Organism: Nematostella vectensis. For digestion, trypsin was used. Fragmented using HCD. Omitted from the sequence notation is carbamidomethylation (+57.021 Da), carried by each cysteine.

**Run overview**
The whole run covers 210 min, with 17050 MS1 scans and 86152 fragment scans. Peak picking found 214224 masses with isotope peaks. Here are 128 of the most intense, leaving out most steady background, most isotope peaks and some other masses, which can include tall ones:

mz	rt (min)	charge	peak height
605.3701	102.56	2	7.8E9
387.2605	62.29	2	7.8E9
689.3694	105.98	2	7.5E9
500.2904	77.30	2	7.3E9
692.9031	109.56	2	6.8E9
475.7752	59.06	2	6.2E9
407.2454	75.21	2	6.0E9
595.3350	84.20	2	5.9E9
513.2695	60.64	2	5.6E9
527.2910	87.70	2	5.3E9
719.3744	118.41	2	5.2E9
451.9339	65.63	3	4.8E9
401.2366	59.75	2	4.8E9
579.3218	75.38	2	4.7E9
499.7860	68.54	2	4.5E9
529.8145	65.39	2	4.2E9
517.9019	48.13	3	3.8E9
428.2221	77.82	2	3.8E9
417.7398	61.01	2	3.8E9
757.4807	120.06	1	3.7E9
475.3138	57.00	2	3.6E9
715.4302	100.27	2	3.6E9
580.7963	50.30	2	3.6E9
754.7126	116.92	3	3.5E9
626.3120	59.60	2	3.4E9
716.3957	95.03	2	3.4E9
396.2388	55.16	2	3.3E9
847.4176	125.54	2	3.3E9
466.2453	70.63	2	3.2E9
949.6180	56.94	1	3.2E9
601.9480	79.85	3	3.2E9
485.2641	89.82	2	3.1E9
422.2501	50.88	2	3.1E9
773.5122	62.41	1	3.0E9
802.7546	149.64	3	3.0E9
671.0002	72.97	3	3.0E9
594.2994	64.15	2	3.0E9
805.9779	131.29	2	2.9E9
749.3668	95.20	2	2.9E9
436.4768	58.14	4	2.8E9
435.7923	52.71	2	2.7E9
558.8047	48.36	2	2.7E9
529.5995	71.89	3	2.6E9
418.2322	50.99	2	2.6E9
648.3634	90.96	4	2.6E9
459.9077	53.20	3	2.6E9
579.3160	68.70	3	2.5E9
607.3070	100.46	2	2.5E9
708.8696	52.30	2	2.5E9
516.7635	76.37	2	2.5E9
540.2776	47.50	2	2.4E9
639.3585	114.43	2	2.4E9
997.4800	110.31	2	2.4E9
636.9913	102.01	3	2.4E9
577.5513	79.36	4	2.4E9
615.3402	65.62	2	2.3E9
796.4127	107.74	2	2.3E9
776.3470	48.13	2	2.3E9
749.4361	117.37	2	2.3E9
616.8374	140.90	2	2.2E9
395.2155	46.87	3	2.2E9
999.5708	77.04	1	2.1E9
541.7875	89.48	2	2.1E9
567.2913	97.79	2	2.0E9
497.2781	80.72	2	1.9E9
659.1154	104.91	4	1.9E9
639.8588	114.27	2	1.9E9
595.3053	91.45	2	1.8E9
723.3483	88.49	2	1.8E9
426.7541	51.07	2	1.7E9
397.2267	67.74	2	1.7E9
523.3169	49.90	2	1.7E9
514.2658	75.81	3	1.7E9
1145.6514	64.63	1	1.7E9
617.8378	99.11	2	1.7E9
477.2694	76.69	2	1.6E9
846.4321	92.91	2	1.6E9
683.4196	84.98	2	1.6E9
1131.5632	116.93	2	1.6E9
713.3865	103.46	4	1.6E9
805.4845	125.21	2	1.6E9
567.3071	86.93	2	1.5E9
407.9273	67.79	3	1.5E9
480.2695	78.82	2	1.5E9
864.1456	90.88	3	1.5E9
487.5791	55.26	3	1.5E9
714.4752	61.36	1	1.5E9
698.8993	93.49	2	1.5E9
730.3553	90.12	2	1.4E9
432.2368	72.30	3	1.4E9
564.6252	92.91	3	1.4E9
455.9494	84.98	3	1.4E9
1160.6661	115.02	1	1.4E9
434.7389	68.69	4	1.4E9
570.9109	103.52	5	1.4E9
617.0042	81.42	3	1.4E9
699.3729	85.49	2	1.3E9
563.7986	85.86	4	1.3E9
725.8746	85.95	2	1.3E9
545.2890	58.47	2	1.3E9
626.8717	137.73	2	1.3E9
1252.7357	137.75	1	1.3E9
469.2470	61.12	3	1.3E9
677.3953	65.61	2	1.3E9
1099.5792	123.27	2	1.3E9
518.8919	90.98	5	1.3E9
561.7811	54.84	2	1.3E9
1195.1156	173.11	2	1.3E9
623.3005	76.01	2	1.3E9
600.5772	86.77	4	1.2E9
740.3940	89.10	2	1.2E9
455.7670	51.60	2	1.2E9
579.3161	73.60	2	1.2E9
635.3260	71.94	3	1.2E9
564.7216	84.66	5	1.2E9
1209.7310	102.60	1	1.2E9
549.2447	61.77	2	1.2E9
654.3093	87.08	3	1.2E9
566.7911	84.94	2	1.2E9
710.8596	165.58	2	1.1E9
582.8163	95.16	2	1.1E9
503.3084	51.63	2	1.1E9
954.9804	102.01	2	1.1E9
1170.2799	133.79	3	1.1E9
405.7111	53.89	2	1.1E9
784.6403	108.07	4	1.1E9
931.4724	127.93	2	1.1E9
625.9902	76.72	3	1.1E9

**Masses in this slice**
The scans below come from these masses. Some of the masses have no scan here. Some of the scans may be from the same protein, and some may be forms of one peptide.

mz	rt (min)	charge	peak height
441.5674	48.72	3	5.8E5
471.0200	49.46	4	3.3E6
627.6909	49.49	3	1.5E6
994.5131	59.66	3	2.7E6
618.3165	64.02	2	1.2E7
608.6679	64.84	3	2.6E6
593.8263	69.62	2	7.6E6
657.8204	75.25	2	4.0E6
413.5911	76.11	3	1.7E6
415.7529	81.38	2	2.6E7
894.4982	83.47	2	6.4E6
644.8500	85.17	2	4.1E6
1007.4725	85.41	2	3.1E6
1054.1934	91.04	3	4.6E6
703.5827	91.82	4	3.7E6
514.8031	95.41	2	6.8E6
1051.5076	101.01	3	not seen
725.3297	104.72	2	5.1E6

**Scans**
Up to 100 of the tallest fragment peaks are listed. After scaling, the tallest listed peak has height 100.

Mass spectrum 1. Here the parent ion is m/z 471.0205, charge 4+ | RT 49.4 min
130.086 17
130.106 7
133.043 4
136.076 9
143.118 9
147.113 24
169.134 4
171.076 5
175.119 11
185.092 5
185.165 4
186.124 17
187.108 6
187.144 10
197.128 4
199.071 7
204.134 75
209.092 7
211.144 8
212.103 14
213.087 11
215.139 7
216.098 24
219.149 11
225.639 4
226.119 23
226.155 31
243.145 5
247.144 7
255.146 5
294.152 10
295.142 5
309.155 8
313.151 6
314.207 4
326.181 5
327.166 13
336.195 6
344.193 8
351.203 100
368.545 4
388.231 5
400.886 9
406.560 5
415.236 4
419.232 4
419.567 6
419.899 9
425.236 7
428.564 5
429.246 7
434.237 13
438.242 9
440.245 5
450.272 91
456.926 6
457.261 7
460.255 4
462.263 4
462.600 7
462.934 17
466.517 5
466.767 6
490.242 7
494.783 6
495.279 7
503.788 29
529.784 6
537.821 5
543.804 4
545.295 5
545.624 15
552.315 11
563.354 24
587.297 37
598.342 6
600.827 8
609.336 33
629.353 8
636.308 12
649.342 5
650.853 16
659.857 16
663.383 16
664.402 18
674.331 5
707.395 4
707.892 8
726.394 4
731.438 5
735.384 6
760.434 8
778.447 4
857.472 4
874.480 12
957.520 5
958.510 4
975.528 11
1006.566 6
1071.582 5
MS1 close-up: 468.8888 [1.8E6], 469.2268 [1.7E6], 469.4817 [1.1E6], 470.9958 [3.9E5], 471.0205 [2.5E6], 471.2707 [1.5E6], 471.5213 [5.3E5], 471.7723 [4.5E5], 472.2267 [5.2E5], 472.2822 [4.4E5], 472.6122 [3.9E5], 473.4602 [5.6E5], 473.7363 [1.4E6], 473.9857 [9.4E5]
Top candidate: TNKPKPKPDPNTLVFGK - almost certain, 99%
Source protein: Branched-chain-amino-acid aminotransferase (v1g246094, A7SLW1)
Ion assignments: y1-NH3 130.086, y1 147.113, internal-PD-CO 185.092, y2-H2O 186.124, y2-NH3 187.108, internal-TL-CO 187.144, internal-TL-H2O 197.128, b2-NH3 199.071, y2 204.134, internal-PN 212.103, internal-PD 213.087, internal-TL 215.139, b2 216.098, internal-VF-CO 219.149, y4^2 225.639, internal-KP 226.155, internal-NK 243.145, internal-VF 247.144, internal-PNT-H2O 295.142, internal-PNT 313.151, internal-TLV 314.207, b3-H2O 326.181, b3-NH3 327.166, b9^3 336.195, b3 344.193, y3 351.203, b10^3 368.545, b11^3 406.560, y8-H2O^2 429.246, y12^3 438.242, b12^3 440.245, y4 450.272, parent-H2O^4 466.517, parent-NH3^4 466.767, b9-H2O^2 494.783, b9-NH3^2 495.279, b9^2 503.788, b10-NH3^2 543.804, b10^2 552.315, y5 563.354, b11-NH3^2 600.827, b11^2 609.336, b12-H2O^2 650.853, b12^2 659.857, internal-PKPKPD 663.383, y6 664.402, b13-H2O^2 707.395, b13-NH3^2 707.892, y7-H2O 760.434, y7 778.447, b9 1006.566

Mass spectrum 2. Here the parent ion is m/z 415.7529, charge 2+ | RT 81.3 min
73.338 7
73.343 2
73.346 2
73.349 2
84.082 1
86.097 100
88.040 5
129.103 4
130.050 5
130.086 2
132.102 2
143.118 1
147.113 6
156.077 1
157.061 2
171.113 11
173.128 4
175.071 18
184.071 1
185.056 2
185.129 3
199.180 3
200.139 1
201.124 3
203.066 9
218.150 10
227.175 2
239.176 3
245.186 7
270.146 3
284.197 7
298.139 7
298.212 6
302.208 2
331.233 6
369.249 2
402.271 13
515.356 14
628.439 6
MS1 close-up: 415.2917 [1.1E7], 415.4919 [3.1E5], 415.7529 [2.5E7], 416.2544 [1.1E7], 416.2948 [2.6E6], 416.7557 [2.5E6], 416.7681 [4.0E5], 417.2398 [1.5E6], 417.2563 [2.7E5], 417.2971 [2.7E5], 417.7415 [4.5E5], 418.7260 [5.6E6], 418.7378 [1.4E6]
Top candidate: DSLLALAK - almost certain, 99%
Source protein: Branched-chain-amino-acid aminotransferase (v1g246094, A7SLW1)
Ion assignments: imm. K-NH3 84.082, imm. L/I 86.097, a1 88.040, y1-H2O 129.103, y1-NH3 130.086, y1 147.113, a2 175.071, b2-H2O 185.056, internal-LA 185.129, internal-LL-CO 199.180, y2-H2O 200.139, y2-NH3 201.124, b2 203.066, y2 218.150, internal-LL 227.175, b3-H2O 298.139, internal-LLA 298.212, y3 331.233, internal-LALA 369.249, y4 402.271, y5 515.356, y6 628.439

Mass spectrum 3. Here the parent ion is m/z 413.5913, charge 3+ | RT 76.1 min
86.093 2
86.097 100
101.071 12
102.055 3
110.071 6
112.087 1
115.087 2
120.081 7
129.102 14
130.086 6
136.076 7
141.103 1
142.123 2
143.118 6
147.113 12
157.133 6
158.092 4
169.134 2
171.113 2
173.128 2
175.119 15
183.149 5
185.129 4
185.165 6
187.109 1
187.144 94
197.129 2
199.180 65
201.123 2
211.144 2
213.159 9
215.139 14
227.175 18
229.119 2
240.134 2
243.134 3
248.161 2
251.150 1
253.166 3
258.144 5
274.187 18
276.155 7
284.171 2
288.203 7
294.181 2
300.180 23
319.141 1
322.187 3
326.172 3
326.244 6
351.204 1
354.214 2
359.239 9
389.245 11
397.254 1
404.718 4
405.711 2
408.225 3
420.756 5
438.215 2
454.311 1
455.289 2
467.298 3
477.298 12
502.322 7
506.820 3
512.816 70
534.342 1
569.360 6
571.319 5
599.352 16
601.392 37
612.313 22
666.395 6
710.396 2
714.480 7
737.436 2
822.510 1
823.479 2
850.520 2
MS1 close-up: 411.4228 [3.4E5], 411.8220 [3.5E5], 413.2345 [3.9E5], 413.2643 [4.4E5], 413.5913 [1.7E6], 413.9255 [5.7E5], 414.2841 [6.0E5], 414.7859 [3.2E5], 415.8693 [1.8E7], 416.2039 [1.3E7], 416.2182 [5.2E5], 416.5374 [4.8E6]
Top candidate: TLALIRPDALR - almost certain, 99%
Source protein: Nucleoside diphosphate kinase-like domain-containing protein (NEMVEDRAFT_v1g101462, A7S268)
Ion assignments: imm. L/I 86.097, imm. R-NH3 112.087, internal-LA-CO 157.133, y1-NH3 158.092, y1 175.119, internal-LA 185.129, a2 187.144, b2-H2O 197.129, internal-LI-CO 199.180, b2 215.139, internal-LI 227.175, y2 288.203, y3 359.239, y7^2 420.756, internal-ALIR 454.311, y8^2 477.298, y9^2 512.816, y10^2 569.360, y5 571.319, y6-NH3 710.396, y7-NH3 823.479

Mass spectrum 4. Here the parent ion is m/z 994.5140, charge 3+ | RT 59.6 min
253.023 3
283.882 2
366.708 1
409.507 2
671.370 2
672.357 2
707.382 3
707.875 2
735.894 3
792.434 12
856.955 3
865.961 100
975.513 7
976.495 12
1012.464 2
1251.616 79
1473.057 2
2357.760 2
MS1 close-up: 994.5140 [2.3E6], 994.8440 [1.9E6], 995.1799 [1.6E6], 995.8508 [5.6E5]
Top candidate: not identified

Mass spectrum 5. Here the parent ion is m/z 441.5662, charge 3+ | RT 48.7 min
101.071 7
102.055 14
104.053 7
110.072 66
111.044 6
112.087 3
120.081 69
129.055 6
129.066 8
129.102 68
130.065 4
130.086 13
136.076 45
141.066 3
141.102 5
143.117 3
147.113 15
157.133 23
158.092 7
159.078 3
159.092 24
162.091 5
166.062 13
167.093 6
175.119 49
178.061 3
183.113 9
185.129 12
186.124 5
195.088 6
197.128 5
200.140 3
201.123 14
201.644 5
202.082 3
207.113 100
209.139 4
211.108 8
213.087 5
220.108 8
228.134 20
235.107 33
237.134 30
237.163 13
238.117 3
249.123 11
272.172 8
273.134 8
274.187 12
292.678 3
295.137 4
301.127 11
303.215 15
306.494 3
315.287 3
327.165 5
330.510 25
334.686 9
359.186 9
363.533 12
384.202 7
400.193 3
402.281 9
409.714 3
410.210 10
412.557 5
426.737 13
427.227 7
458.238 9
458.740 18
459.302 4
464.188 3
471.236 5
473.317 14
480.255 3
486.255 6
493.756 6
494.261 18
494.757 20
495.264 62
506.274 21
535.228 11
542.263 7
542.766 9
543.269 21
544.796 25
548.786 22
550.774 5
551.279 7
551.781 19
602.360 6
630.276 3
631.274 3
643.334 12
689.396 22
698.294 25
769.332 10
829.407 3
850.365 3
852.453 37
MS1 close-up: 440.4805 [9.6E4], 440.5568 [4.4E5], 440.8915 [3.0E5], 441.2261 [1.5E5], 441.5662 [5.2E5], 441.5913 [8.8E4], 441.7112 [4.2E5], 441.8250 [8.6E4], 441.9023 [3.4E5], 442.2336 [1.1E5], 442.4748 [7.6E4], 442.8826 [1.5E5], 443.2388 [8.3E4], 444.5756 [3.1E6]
Top candidate: SFVHYSEAVKR - almost certain, 99%
Source protein: Saccharopine dehydrogenase NADP binding domain-containing protein (NEMVEDRAFT_v1g179729, A7RMC7)
Ion assignments: imm. E 102.055, imm. H 110.072, imm. R-NH3 112.087, imm. F 120.081, imm. Y 136.076, y1-NH3 158.092, y1 175.119, y3^2 201.644, a2 207.113, internal-VH-CO 209.139, b2 235.107, internal-VH 237.134, y4^2 237.163, internal-HY-CO 273.134, y5-H2O^2 292.678, internal-HY 301.127, y2 303.215, y8^3 330.510, y9^3 363.533, internal-FVH 384.202, y3 402.281, y10^3 412.557, y7^2 426.737, b4 471.236, y4 473.317, y8-H2O^2 486.255, y8^2 495.264, y9^2 544.796, y5 602.360, y6 689.396, b7 850.365, y7 852.453

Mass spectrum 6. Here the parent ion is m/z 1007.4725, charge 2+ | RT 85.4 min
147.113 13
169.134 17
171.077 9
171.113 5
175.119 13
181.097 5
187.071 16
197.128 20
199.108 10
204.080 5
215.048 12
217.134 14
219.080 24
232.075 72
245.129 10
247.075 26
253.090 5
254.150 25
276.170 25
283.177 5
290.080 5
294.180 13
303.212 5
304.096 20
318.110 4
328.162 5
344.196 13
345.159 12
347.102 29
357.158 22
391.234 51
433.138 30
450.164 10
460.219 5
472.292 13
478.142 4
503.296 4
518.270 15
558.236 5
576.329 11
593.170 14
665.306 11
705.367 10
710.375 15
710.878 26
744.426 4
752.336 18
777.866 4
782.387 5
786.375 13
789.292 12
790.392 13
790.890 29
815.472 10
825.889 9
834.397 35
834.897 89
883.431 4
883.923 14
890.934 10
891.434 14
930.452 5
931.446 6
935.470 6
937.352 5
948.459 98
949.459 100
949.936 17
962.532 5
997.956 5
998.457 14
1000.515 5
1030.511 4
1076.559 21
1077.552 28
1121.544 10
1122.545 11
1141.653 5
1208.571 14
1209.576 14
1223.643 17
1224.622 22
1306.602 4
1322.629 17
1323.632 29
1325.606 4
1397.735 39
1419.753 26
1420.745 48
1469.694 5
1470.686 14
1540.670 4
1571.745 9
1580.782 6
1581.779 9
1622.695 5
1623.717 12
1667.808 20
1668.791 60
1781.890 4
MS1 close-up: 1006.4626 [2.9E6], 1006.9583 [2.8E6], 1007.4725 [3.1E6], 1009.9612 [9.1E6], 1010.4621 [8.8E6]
Top candidate: ACLPTFNSGEMVECIRK as its M+2 isotope - highly likely, 85%; else ACLPTFN[Deamidated]SGEMVECIRK as its M+1 isotope - less likely, 15%
A deamidated peptide is hard to tell from a heavier isotope of the unmodified one.
Source protein: Branched-chain-amino-acid aminotransferase (v1g246094, A7SLW1)
Ion assignments (best match): y1 147.113, a2 204.080, b2 232.075, y2 303.212, b3 345.159, y4 576.329, y5 705.367, b7-H2O 786.375, y14-NH3^2 825.889, y14^2 834.397, y14^2 M+1 834.897, y15^2 890.934, y15^2 M+1 891.434, y7 935.470, parent-NH3^2 997.956, parent-NH3^2 M+1 998.457, y9 1121.544, y9 M+1 1122.545, y10 1208.571, y10 M+1 1209.576, y11 1322.629, y11 M+1 1323.632, y12 1469.694, y12 M+1 1470.686, y14 1667.808

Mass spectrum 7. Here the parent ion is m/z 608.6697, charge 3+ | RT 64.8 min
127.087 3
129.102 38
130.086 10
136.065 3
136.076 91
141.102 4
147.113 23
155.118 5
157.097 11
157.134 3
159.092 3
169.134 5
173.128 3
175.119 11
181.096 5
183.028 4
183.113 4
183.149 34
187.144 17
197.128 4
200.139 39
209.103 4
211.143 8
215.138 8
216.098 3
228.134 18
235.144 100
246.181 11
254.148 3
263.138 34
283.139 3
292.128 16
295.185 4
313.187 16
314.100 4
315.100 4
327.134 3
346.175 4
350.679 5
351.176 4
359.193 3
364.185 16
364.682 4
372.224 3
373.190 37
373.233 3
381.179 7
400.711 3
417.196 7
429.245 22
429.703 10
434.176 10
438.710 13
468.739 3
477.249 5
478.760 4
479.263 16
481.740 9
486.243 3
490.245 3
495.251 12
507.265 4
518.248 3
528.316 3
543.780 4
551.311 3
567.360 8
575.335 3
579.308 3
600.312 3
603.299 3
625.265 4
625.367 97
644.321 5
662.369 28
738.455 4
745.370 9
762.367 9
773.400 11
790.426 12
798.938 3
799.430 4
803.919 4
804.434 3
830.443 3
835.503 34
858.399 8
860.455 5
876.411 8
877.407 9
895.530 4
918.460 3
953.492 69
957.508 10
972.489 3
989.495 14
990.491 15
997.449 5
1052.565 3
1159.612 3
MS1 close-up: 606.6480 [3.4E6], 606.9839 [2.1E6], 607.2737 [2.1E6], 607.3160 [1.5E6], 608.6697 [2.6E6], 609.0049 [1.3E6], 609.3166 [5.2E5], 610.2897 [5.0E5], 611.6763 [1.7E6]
Top candidate: NIAHAHTMLPIPVGPQK - almost certain, 99%
Source protein: Protein misato homolog 1 (NEMVEDRAFT_v1g247699, A7SVU0)
Ion assignments: y1-H2O 129.102, y1-NH3 130.086, y1 147.113, a2 200.139, b2 228.134, internal-PVG 254.148, internal-GPQ 283.139, y6^2 313.187, b7-H2O^2 364.185, b7-NH3^2 364.682, y3 372.224, b7^2 373.190, internal-AHAH 417.196, y4 429.245, b8-H2O^2 429.703, b8^2 438.710, internal-PVGPQ 479.263, b9-H2O^2 486.243, b5-NH3 490.245, b9^2 495.251, b5 507.265, y5 528.316, b10^2 543.780, b11^2 600.312, y6 625.367, b6 644.321, y7 738.455, b7 745.370, y15-NH3^2 790.426, y15^2 798.938, b16-H2O^2 830.443, y8 835.503, b8-H2O 858.399, b8 876.411, b8 M+1 877.407, b9 989.495, b9 M+1 990.491

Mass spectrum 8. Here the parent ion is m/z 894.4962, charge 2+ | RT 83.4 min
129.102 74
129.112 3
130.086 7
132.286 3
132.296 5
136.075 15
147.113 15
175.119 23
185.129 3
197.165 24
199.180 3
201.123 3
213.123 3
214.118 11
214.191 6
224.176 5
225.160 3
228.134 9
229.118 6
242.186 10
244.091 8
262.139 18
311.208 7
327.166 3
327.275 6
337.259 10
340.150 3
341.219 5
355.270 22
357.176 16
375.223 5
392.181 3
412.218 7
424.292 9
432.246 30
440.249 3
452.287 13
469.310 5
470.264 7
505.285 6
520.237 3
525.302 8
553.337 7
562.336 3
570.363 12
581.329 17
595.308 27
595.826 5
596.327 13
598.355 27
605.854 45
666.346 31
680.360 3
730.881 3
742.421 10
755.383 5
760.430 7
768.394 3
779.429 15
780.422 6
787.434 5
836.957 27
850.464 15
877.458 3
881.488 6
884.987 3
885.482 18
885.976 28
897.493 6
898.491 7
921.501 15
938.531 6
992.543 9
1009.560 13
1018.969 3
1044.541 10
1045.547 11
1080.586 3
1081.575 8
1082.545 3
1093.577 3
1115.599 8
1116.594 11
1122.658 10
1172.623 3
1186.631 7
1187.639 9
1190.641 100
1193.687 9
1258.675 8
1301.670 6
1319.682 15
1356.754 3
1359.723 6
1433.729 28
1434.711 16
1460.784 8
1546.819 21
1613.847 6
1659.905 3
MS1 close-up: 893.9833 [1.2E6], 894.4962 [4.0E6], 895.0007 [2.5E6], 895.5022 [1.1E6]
Top candidate: GGVLTTAAAFHGTSLINR as its M+2 isotope - about even, 40%
Source protein: Saccharopine dehydrogenase NADP binding domain-containing protein (NEMVEDRAFT_v1g179729, A7RMC7), if the peptide is right
Ion assignments: imm. R 129.112, y1 175.119, b3 214.118, b9 742.421, y7 760.430, y8 897.493, y8 M+1 898.491, y9 1044.541, y9 M+1 1045.547, y10 1115.599, y10 M+1 1116.594, y11 1186.631, y11 M+1 1187.639

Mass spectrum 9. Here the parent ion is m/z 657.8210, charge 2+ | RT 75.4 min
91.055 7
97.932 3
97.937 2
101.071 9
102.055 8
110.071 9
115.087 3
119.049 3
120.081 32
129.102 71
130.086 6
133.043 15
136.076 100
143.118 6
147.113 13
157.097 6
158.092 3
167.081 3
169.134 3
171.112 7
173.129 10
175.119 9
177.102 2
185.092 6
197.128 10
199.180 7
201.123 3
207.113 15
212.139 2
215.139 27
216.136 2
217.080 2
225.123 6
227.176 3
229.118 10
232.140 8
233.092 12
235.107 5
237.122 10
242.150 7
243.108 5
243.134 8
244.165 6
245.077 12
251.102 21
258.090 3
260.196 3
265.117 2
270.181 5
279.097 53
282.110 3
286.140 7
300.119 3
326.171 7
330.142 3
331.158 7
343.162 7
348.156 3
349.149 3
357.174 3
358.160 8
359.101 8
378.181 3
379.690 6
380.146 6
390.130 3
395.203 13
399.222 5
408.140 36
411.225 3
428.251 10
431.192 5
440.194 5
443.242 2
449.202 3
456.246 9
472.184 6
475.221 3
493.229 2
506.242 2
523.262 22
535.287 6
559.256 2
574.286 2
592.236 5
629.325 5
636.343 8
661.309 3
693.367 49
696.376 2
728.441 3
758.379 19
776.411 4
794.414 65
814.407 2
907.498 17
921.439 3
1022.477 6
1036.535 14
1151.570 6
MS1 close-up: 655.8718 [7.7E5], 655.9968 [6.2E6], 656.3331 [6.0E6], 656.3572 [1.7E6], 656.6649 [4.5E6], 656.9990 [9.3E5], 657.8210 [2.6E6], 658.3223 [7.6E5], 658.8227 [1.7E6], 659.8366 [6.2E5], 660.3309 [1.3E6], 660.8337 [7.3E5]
Top candidate: YDELTGIQYGR - almost certain, 99%
Source protein: Branched-chain-amino-acid aminotransferase (v1g246094, A7SLW1)
Ion assignments: imm. Q 101.071, imm. E 102.055, imm. Y 136.076, internal-GI-CO 143.118, y1-NH3 158.092, internal-GI 171.112, y1 175.119, internal-LT-H2O 197.128, internal-LT 215.139, internal-DE-CO 217.080, internal-EL-H2O 225.123, y2 232.140, internal-IQ 242.150, internal-EL 243.134, internal-DE 245.077, a2 251.102, b2 279.097, internal-QYG 349.149, internal-DEL 358.160, y3-NH3 378.181, a3 380.146, b3-H2O 390.130, y3 395.203, b3 408.140, y4 523.262, y5 636.343, y6 693.367, y7-H2O 776.411, y7 794.414, y8 907.498, y9 1036.535, y10 1151.570

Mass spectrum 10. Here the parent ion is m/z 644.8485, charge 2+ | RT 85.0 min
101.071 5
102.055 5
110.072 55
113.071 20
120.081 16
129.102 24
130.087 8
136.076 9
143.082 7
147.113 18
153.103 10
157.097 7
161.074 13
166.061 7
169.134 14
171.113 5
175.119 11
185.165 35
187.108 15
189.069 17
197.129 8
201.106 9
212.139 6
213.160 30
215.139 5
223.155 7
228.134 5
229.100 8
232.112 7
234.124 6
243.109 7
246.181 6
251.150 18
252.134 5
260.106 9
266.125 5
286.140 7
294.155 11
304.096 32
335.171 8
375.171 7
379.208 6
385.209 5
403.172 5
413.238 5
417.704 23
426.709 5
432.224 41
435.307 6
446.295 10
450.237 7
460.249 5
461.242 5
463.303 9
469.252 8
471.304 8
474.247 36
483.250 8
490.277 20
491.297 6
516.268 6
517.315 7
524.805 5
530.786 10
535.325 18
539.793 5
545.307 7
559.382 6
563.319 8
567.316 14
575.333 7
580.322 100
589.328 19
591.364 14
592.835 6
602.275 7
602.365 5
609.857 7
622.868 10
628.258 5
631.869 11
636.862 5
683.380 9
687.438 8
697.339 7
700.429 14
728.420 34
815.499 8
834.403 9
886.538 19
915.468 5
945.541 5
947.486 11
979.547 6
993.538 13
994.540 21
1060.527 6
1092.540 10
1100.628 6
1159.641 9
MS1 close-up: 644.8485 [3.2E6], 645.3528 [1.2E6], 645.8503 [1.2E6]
Top candidate: GMDVAQQISLVK - highly likely, 90%
Source protein: peptidylprolyl isomerase (NEMVEDRAFT_v1g125775, A7SP68)
Ion assignments: imm. Q 101.071, y1-H2O 129.102, y1-NH3 130.087, y1 147.113, a2 161.074, b2 189.069, y2 246.181, b3 304.096, y4 446.295, y5 559.382, y6 687.438, y7 815.499, y8 886.538, y10 1100.628

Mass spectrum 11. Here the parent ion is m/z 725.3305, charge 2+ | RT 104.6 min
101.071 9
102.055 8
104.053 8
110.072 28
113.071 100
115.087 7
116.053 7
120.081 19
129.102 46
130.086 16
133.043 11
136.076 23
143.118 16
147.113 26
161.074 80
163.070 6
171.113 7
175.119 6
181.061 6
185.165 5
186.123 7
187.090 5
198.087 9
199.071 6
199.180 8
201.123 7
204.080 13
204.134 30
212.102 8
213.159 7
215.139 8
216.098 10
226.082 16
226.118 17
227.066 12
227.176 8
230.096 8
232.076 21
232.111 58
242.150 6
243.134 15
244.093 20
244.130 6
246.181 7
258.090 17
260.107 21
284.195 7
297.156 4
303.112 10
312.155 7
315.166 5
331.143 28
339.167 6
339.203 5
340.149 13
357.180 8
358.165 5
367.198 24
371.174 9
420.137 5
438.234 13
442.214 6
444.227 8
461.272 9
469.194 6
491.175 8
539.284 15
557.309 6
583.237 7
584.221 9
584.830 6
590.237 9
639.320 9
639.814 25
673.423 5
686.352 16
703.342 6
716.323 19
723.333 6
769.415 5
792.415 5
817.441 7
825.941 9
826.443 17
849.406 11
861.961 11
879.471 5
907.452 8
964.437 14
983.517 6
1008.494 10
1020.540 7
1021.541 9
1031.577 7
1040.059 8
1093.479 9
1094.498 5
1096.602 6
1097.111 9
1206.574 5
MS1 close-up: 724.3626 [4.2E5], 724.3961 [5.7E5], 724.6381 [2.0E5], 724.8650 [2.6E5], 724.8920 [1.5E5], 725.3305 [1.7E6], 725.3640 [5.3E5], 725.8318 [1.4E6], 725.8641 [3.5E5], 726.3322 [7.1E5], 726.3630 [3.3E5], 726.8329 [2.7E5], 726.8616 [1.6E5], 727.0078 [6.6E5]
Top candidate: QDLEDYFTAYGK - almost certain, 99%
Source protein: RRM domain-containing protein (NEMVEDRAFT_v1g129799, A7SSE1)
Ion assignments: a1 101.071, imm. E 102.055, imm. F 120.081, y1-H2O 129.102, y1-NH3 130.086, imm. Y 136.076, y1 147.113, y2-H2O 186.123, y2 204.134, a2 216.098, b2-H2O 226.082, b2-NH3 227.066, b2 244.093, b3-H2O 339.167, b3-NH3 340.149, b3 357.180, y3 367.198, y4 438.234, b4-NH3 469.194, y5 539.284, b5-H2O 583.237, b5-NH3 584.221, y6 686.352, parent-H2O^2 716.323, y7 849.406, y8 964.437, y9 1093.479, y10 1206.574

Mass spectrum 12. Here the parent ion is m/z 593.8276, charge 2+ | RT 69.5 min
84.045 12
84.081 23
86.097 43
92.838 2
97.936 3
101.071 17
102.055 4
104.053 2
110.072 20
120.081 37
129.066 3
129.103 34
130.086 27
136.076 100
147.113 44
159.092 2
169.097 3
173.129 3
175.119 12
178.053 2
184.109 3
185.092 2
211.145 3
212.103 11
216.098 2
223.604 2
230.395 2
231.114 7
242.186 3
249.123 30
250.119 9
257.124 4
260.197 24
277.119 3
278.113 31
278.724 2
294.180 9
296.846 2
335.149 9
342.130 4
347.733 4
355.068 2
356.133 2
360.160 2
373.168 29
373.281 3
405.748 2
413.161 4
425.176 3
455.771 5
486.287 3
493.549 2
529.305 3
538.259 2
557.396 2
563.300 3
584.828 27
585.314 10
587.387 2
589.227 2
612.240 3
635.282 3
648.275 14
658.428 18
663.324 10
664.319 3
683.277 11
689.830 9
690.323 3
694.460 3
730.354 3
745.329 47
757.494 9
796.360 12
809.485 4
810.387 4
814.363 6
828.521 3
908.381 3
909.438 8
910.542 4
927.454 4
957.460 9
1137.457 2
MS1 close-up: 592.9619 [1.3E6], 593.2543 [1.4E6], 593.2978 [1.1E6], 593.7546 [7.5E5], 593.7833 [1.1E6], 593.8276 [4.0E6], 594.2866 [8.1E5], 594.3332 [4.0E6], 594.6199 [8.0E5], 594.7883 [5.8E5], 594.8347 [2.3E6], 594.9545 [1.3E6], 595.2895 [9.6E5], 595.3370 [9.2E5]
Top candidate: EFTDHALILK - almost certain, 99%
Source protein: Branched-chain-amino-acid aminotransferase (v1g246094, A7SLW1)
Ion assignments: imm. E-H2O 84.045, imm. K-NH3 84.081, imm. L/I 86.097, a1 102.055, imm. H 110.072, imm. F 120.081, y1-H2O 129.103, y1-NH3 130.086, y1 147.113, y2-H2O 242.186, a2 249.123, y2 260.197, b2 277.119, y6^2 347.733, y3 373.281, internal-TDHA 425.176, y8^2 455.771, y9^2 529.305, y5 557.396, parent-H2O^2 584.828, parent-NH3^2 585.314, b5-H2O 612.240, b6-H2O 683.277, y6 694.460, b7-H2O 796.360, y7 809.485, b7 814.363, b8-H2O 909.438, y8 910.542, b8 927.454

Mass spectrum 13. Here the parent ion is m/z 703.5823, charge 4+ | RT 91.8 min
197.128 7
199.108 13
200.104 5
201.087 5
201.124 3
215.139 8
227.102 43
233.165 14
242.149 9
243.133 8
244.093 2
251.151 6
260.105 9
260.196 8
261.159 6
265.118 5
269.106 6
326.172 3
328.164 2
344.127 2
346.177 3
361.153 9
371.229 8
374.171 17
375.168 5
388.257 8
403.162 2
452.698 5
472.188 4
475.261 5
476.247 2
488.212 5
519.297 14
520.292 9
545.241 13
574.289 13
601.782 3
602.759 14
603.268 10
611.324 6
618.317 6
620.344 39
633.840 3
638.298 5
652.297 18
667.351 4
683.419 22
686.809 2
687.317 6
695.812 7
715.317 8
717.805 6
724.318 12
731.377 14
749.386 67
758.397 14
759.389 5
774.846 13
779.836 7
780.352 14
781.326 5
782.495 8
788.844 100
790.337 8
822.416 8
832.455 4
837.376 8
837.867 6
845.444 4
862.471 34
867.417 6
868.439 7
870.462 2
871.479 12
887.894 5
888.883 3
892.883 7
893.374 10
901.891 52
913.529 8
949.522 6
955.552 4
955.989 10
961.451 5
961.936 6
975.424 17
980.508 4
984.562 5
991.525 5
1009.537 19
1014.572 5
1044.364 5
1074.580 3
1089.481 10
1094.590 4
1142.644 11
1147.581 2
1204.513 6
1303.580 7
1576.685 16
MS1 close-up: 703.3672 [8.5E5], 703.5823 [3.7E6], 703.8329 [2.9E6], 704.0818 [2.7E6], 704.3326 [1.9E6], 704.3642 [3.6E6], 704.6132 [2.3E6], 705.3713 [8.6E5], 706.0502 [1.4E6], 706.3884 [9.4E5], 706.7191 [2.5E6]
Top candidate: AAVENGCHHLDVSGEPEFLETMQLK - almost certain, 99%
Source protein: Saccharopine dehydrogenase NADP binding domain-containing protein (NEMVEDRAFT_v1g179729, A7RMC7)
Ion assignments: internal-EP-CO 199.108, internal-LE-CO 215.139, internal-EP 227.102, internal-FL-CO 233.165, b3 242.149, internal-LE 243.133, internal-EN 244.093, internal-HL 251.151, internal-MQ 260.105, y2 260.196, internal-FL 261.159, internal-TMQ 361.153, y3-NH3 371.229, internal-PEF 374.171, y3 388.257, y4 519.297, b10^2 545.241, b11^2 602.759, y10^2 618.317, y5 620.344, b12^2 652.297, b13-H2O^2 686.809, b13^2 695.812, b14-H2O^2 715.317, b14^2 724.318, y6-H2O 731.377, y6 749.386, b15-H2O^2 779.836, b15^2 788.844, b16^2 837.376, y7-NH3 845.444, y7 862.471, b17-H2O^2 892.883, b17-NH3^2 893.374, b17^2 901.891, b18^2 975.424, y8-H2O 991.525, y8 1009.537, b10 1089.481, b11 1204.513, b12 1303.580, b15 1576.685

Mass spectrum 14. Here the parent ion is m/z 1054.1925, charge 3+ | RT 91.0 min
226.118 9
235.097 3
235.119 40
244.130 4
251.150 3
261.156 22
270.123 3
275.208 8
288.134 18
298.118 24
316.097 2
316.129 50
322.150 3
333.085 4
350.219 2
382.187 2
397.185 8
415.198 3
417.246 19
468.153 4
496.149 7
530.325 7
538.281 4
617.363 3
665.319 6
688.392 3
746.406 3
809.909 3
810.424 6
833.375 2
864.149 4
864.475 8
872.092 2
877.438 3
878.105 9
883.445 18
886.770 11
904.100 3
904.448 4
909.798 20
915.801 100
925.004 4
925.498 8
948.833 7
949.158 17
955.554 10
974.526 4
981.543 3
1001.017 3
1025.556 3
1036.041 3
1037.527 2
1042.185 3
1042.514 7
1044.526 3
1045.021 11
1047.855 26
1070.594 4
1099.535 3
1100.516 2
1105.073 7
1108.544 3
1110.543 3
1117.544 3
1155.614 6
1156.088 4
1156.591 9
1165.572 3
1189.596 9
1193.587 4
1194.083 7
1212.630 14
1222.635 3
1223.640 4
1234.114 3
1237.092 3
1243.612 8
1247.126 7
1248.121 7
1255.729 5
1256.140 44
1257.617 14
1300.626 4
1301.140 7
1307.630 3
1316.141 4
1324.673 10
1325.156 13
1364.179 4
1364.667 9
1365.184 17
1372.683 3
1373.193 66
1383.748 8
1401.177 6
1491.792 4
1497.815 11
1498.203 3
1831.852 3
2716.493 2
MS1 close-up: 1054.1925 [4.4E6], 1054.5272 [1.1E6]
Top candidate: EWVPHSNTCSLYIRPTMIGTQASLGVNK as its M+1 isotope - almost certain, 99%
Source protein: Branched-chain-amino-acid aminotransferase (v1g246094, A7SLW1)
Ion assignments: internal-PH 235.119, y2-NH3 244.130, y2 261.156, a2 288.134, b2-H2O 298.118, b2 316.129, internal-PHS 322.150, b3-H2O 397.185, b3 415.198, y4 417.246, y5 530.325, y6 617.363, y7 688.392, y25^3 915.801, y17^2 925.004, y17^2 M+1 925.498, y10 974.526, y18^2 981.543, parent-H2O^3 1047.855, y11-NH3 1070.594, y20^2 1105.073, y21^2 1155.614, y22^2 1212.630, y23-H2O^2 1247.126, y23^2 1256.140, y24-NH3^2 1316.141, y24^2 1324.673, y25-H2O^2 1364.179, y25-NH3^2 1364.667, y25^2 1373.193

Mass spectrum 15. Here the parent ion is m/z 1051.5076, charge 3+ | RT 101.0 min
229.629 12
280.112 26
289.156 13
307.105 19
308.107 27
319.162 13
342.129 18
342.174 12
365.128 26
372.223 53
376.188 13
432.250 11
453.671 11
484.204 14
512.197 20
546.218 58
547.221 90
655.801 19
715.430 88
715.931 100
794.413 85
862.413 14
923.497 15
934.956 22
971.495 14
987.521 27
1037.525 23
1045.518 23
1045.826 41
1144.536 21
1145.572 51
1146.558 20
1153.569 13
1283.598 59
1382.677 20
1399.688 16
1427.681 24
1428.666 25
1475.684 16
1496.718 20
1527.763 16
Top candidate: CFGFITFRDPSVVQNVMDDKPHQLDGK as its M+2 isotope - about even, 60%; else CFGFITFRDPSVVQ[Deamidated]NVMDDKPHQLDGK as its M+1 isotope - less likely, 20%; else CFGFITFRDPSVVQN[Deamidated]VMDDKPHQLDGK as its M+1 isotope - less likely, 10%
A deamidated peptide is hard to tell from a heavier isotope of the unmodified one.
Source protein: RRM domain-containing protein (NEMVEDRAFT_v1g129799, A7SSE1)
Ion assignments (best match): a2 280.112, b2 308.107, y3 319.162, b3 365.128, y4 432.250, a4 484.204, b4 512.197, b11-H2O^2 655.801, y7 794.413, b9 1144.536, y11 1283.598, y12 1382.677, a12 1399.688, b12 1427.681, y13 1496.718

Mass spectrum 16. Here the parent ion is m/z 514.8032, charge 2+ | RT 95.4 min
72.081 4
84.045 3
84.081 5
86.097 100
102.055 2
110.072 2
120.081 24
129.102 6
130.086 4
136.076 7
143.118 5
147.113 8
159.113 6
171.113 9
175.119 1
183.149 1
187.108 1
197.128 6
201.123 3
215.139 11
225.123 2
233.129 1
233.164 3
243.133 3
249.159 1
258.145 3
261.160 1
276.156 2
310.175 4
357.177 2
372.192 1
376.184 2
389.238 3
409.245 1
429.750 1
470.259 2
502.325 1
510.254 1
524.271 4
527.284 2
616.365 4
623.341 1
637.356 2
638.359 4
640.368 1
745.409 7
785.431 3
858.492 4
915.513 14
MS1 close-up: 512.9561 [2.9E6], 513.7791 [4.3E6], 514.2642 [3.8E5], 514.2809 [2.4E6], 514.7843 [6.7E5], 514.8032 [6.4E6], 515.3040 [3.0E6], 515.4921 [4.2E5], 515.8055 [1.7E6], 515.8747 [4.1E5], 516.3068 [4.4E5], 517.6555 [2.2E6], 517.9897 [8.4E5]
Top candidate: IGLENLLEK - almost certain, 99%
Source protein: Vesicle tethering protein Uso1/P115-like head domain-containing protein (NEMVEDRAFT_v1g181511, A7RSQ0)
Ion assignments: imm. E-H2O 84.045, imm. K-NH3 84.081, imm. L/I 86.097, imm. E 102.055, y1-H2O 129.102, y1-NH3 130.086, a2 143.118, y1 147.113, b2 171.113, internal-LE-CO 215.139, internal-LE-H2O 225.123, internal-LE 243.133, y2-H2O 258.145, y2 276.156, internal-LEN 357.177, y3 389.238, y7^2 429.750, internal-LENL 470.259, y4 502.325, b5-NH3 510.254, b5 527.284, y5 616.365, b6-NH3 623.341, b6 640.368, y6 745.409, y7 858.492, y8 915.513

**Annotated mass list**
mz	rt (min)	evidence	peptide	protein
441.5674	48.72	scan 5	SFVHYSEAVKR	Saccharopine dehydrogenase NADP binding domain-containing protein (A7RMC7)
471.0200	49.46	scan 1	TNKPKPKPDPNTLVFGK	v1g246094
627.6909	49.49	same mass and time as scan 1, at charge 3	TNKPKPKPDPNTLVFGK	v1g246094
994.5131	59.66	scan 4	unlabelled	-
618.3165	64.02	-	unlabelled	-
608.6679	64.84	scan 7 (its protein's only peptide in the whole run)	NIAHAHTMLPIPVGPQK	Protein misato homolog 1 (A7SVU0) (rests on one peptide)
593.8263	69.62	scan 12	EFTDHALILK	v1g246094
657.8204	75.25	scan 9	YDELTGIQYGR	v1g246094
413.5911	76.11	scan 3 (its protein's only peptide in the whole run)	TLALIRPDALR	Nucleoside diphosphate kinase-like domain-containing protein (A7S268) (rests on one peptide)
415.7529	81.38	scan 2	DSLLALAK	v1g246094
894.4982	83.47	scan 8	GGVLTTAAAFHGTSLINR as its M+2 isotope (only a guess)	Saccharopine dehydrogenase NADP binding domain-containing protein (A7RMC7), if the peptide is right
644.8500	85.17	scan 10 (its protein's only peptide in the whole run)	GMDVAQQISLVK	peptidylprolyl isomerase (A7SP68) (rests on one peptide)
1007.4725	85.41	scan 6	ACLPTFNSGEMVECIRK as its M+2 isotope	v1g246094
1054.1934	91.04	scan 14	EWVPHSNTCSLYIRPTMIGTQASLGVNK as its M+1 isotope	v1g246094
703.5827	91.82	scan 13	AAVENGCHHLDVSGEPEFLETMQLK	Saccharopine dehydrogenase NADP binding domain-containing protein (A7RMC7)
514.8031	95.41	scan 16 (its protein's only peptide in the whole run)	IGLENLLEK	Vesicle tethering protein Uso1/P115-like head domain-containing protein (A7RSQ0) (rests on one peptide)
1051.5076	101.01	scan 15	CFGFITFRDPSVVQNVMDDKPHQLDGK as its M+2 isotope (uncertain)	RRM domain-containing protein (A7SSE1)
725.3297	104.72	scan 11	QDLEDYFTAYGK	RRM domain-containing protein (A7SSE1)

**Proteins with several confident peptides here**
- Scans 1, 2, 6, 9, 12 and 14: 6 peptides of Branched-chain-amino-acid aminotransferase (v1g246094, A7SLW1). These scans cover residues 53-79, 145-161, 168-195, 310-317 and 383-393 of its 405 residues.
- Scans 5 and 13: 2 peptides of Saccharopine dehydrogenase NADP binding domain-containing protein (NEMVEDRAFT_v1g179729, A7RMC7). These scans cover residues 105-129 and 228-238 of its 426 residues. Scan 8 may belong here too.
- Scans 11 and 15: 2 peptides of RRM domain-containing protein (NEMVEDRAFT_v1g129799, A7SSE1). These scans cover residues 43-69 and 108-119 of its 164 residues.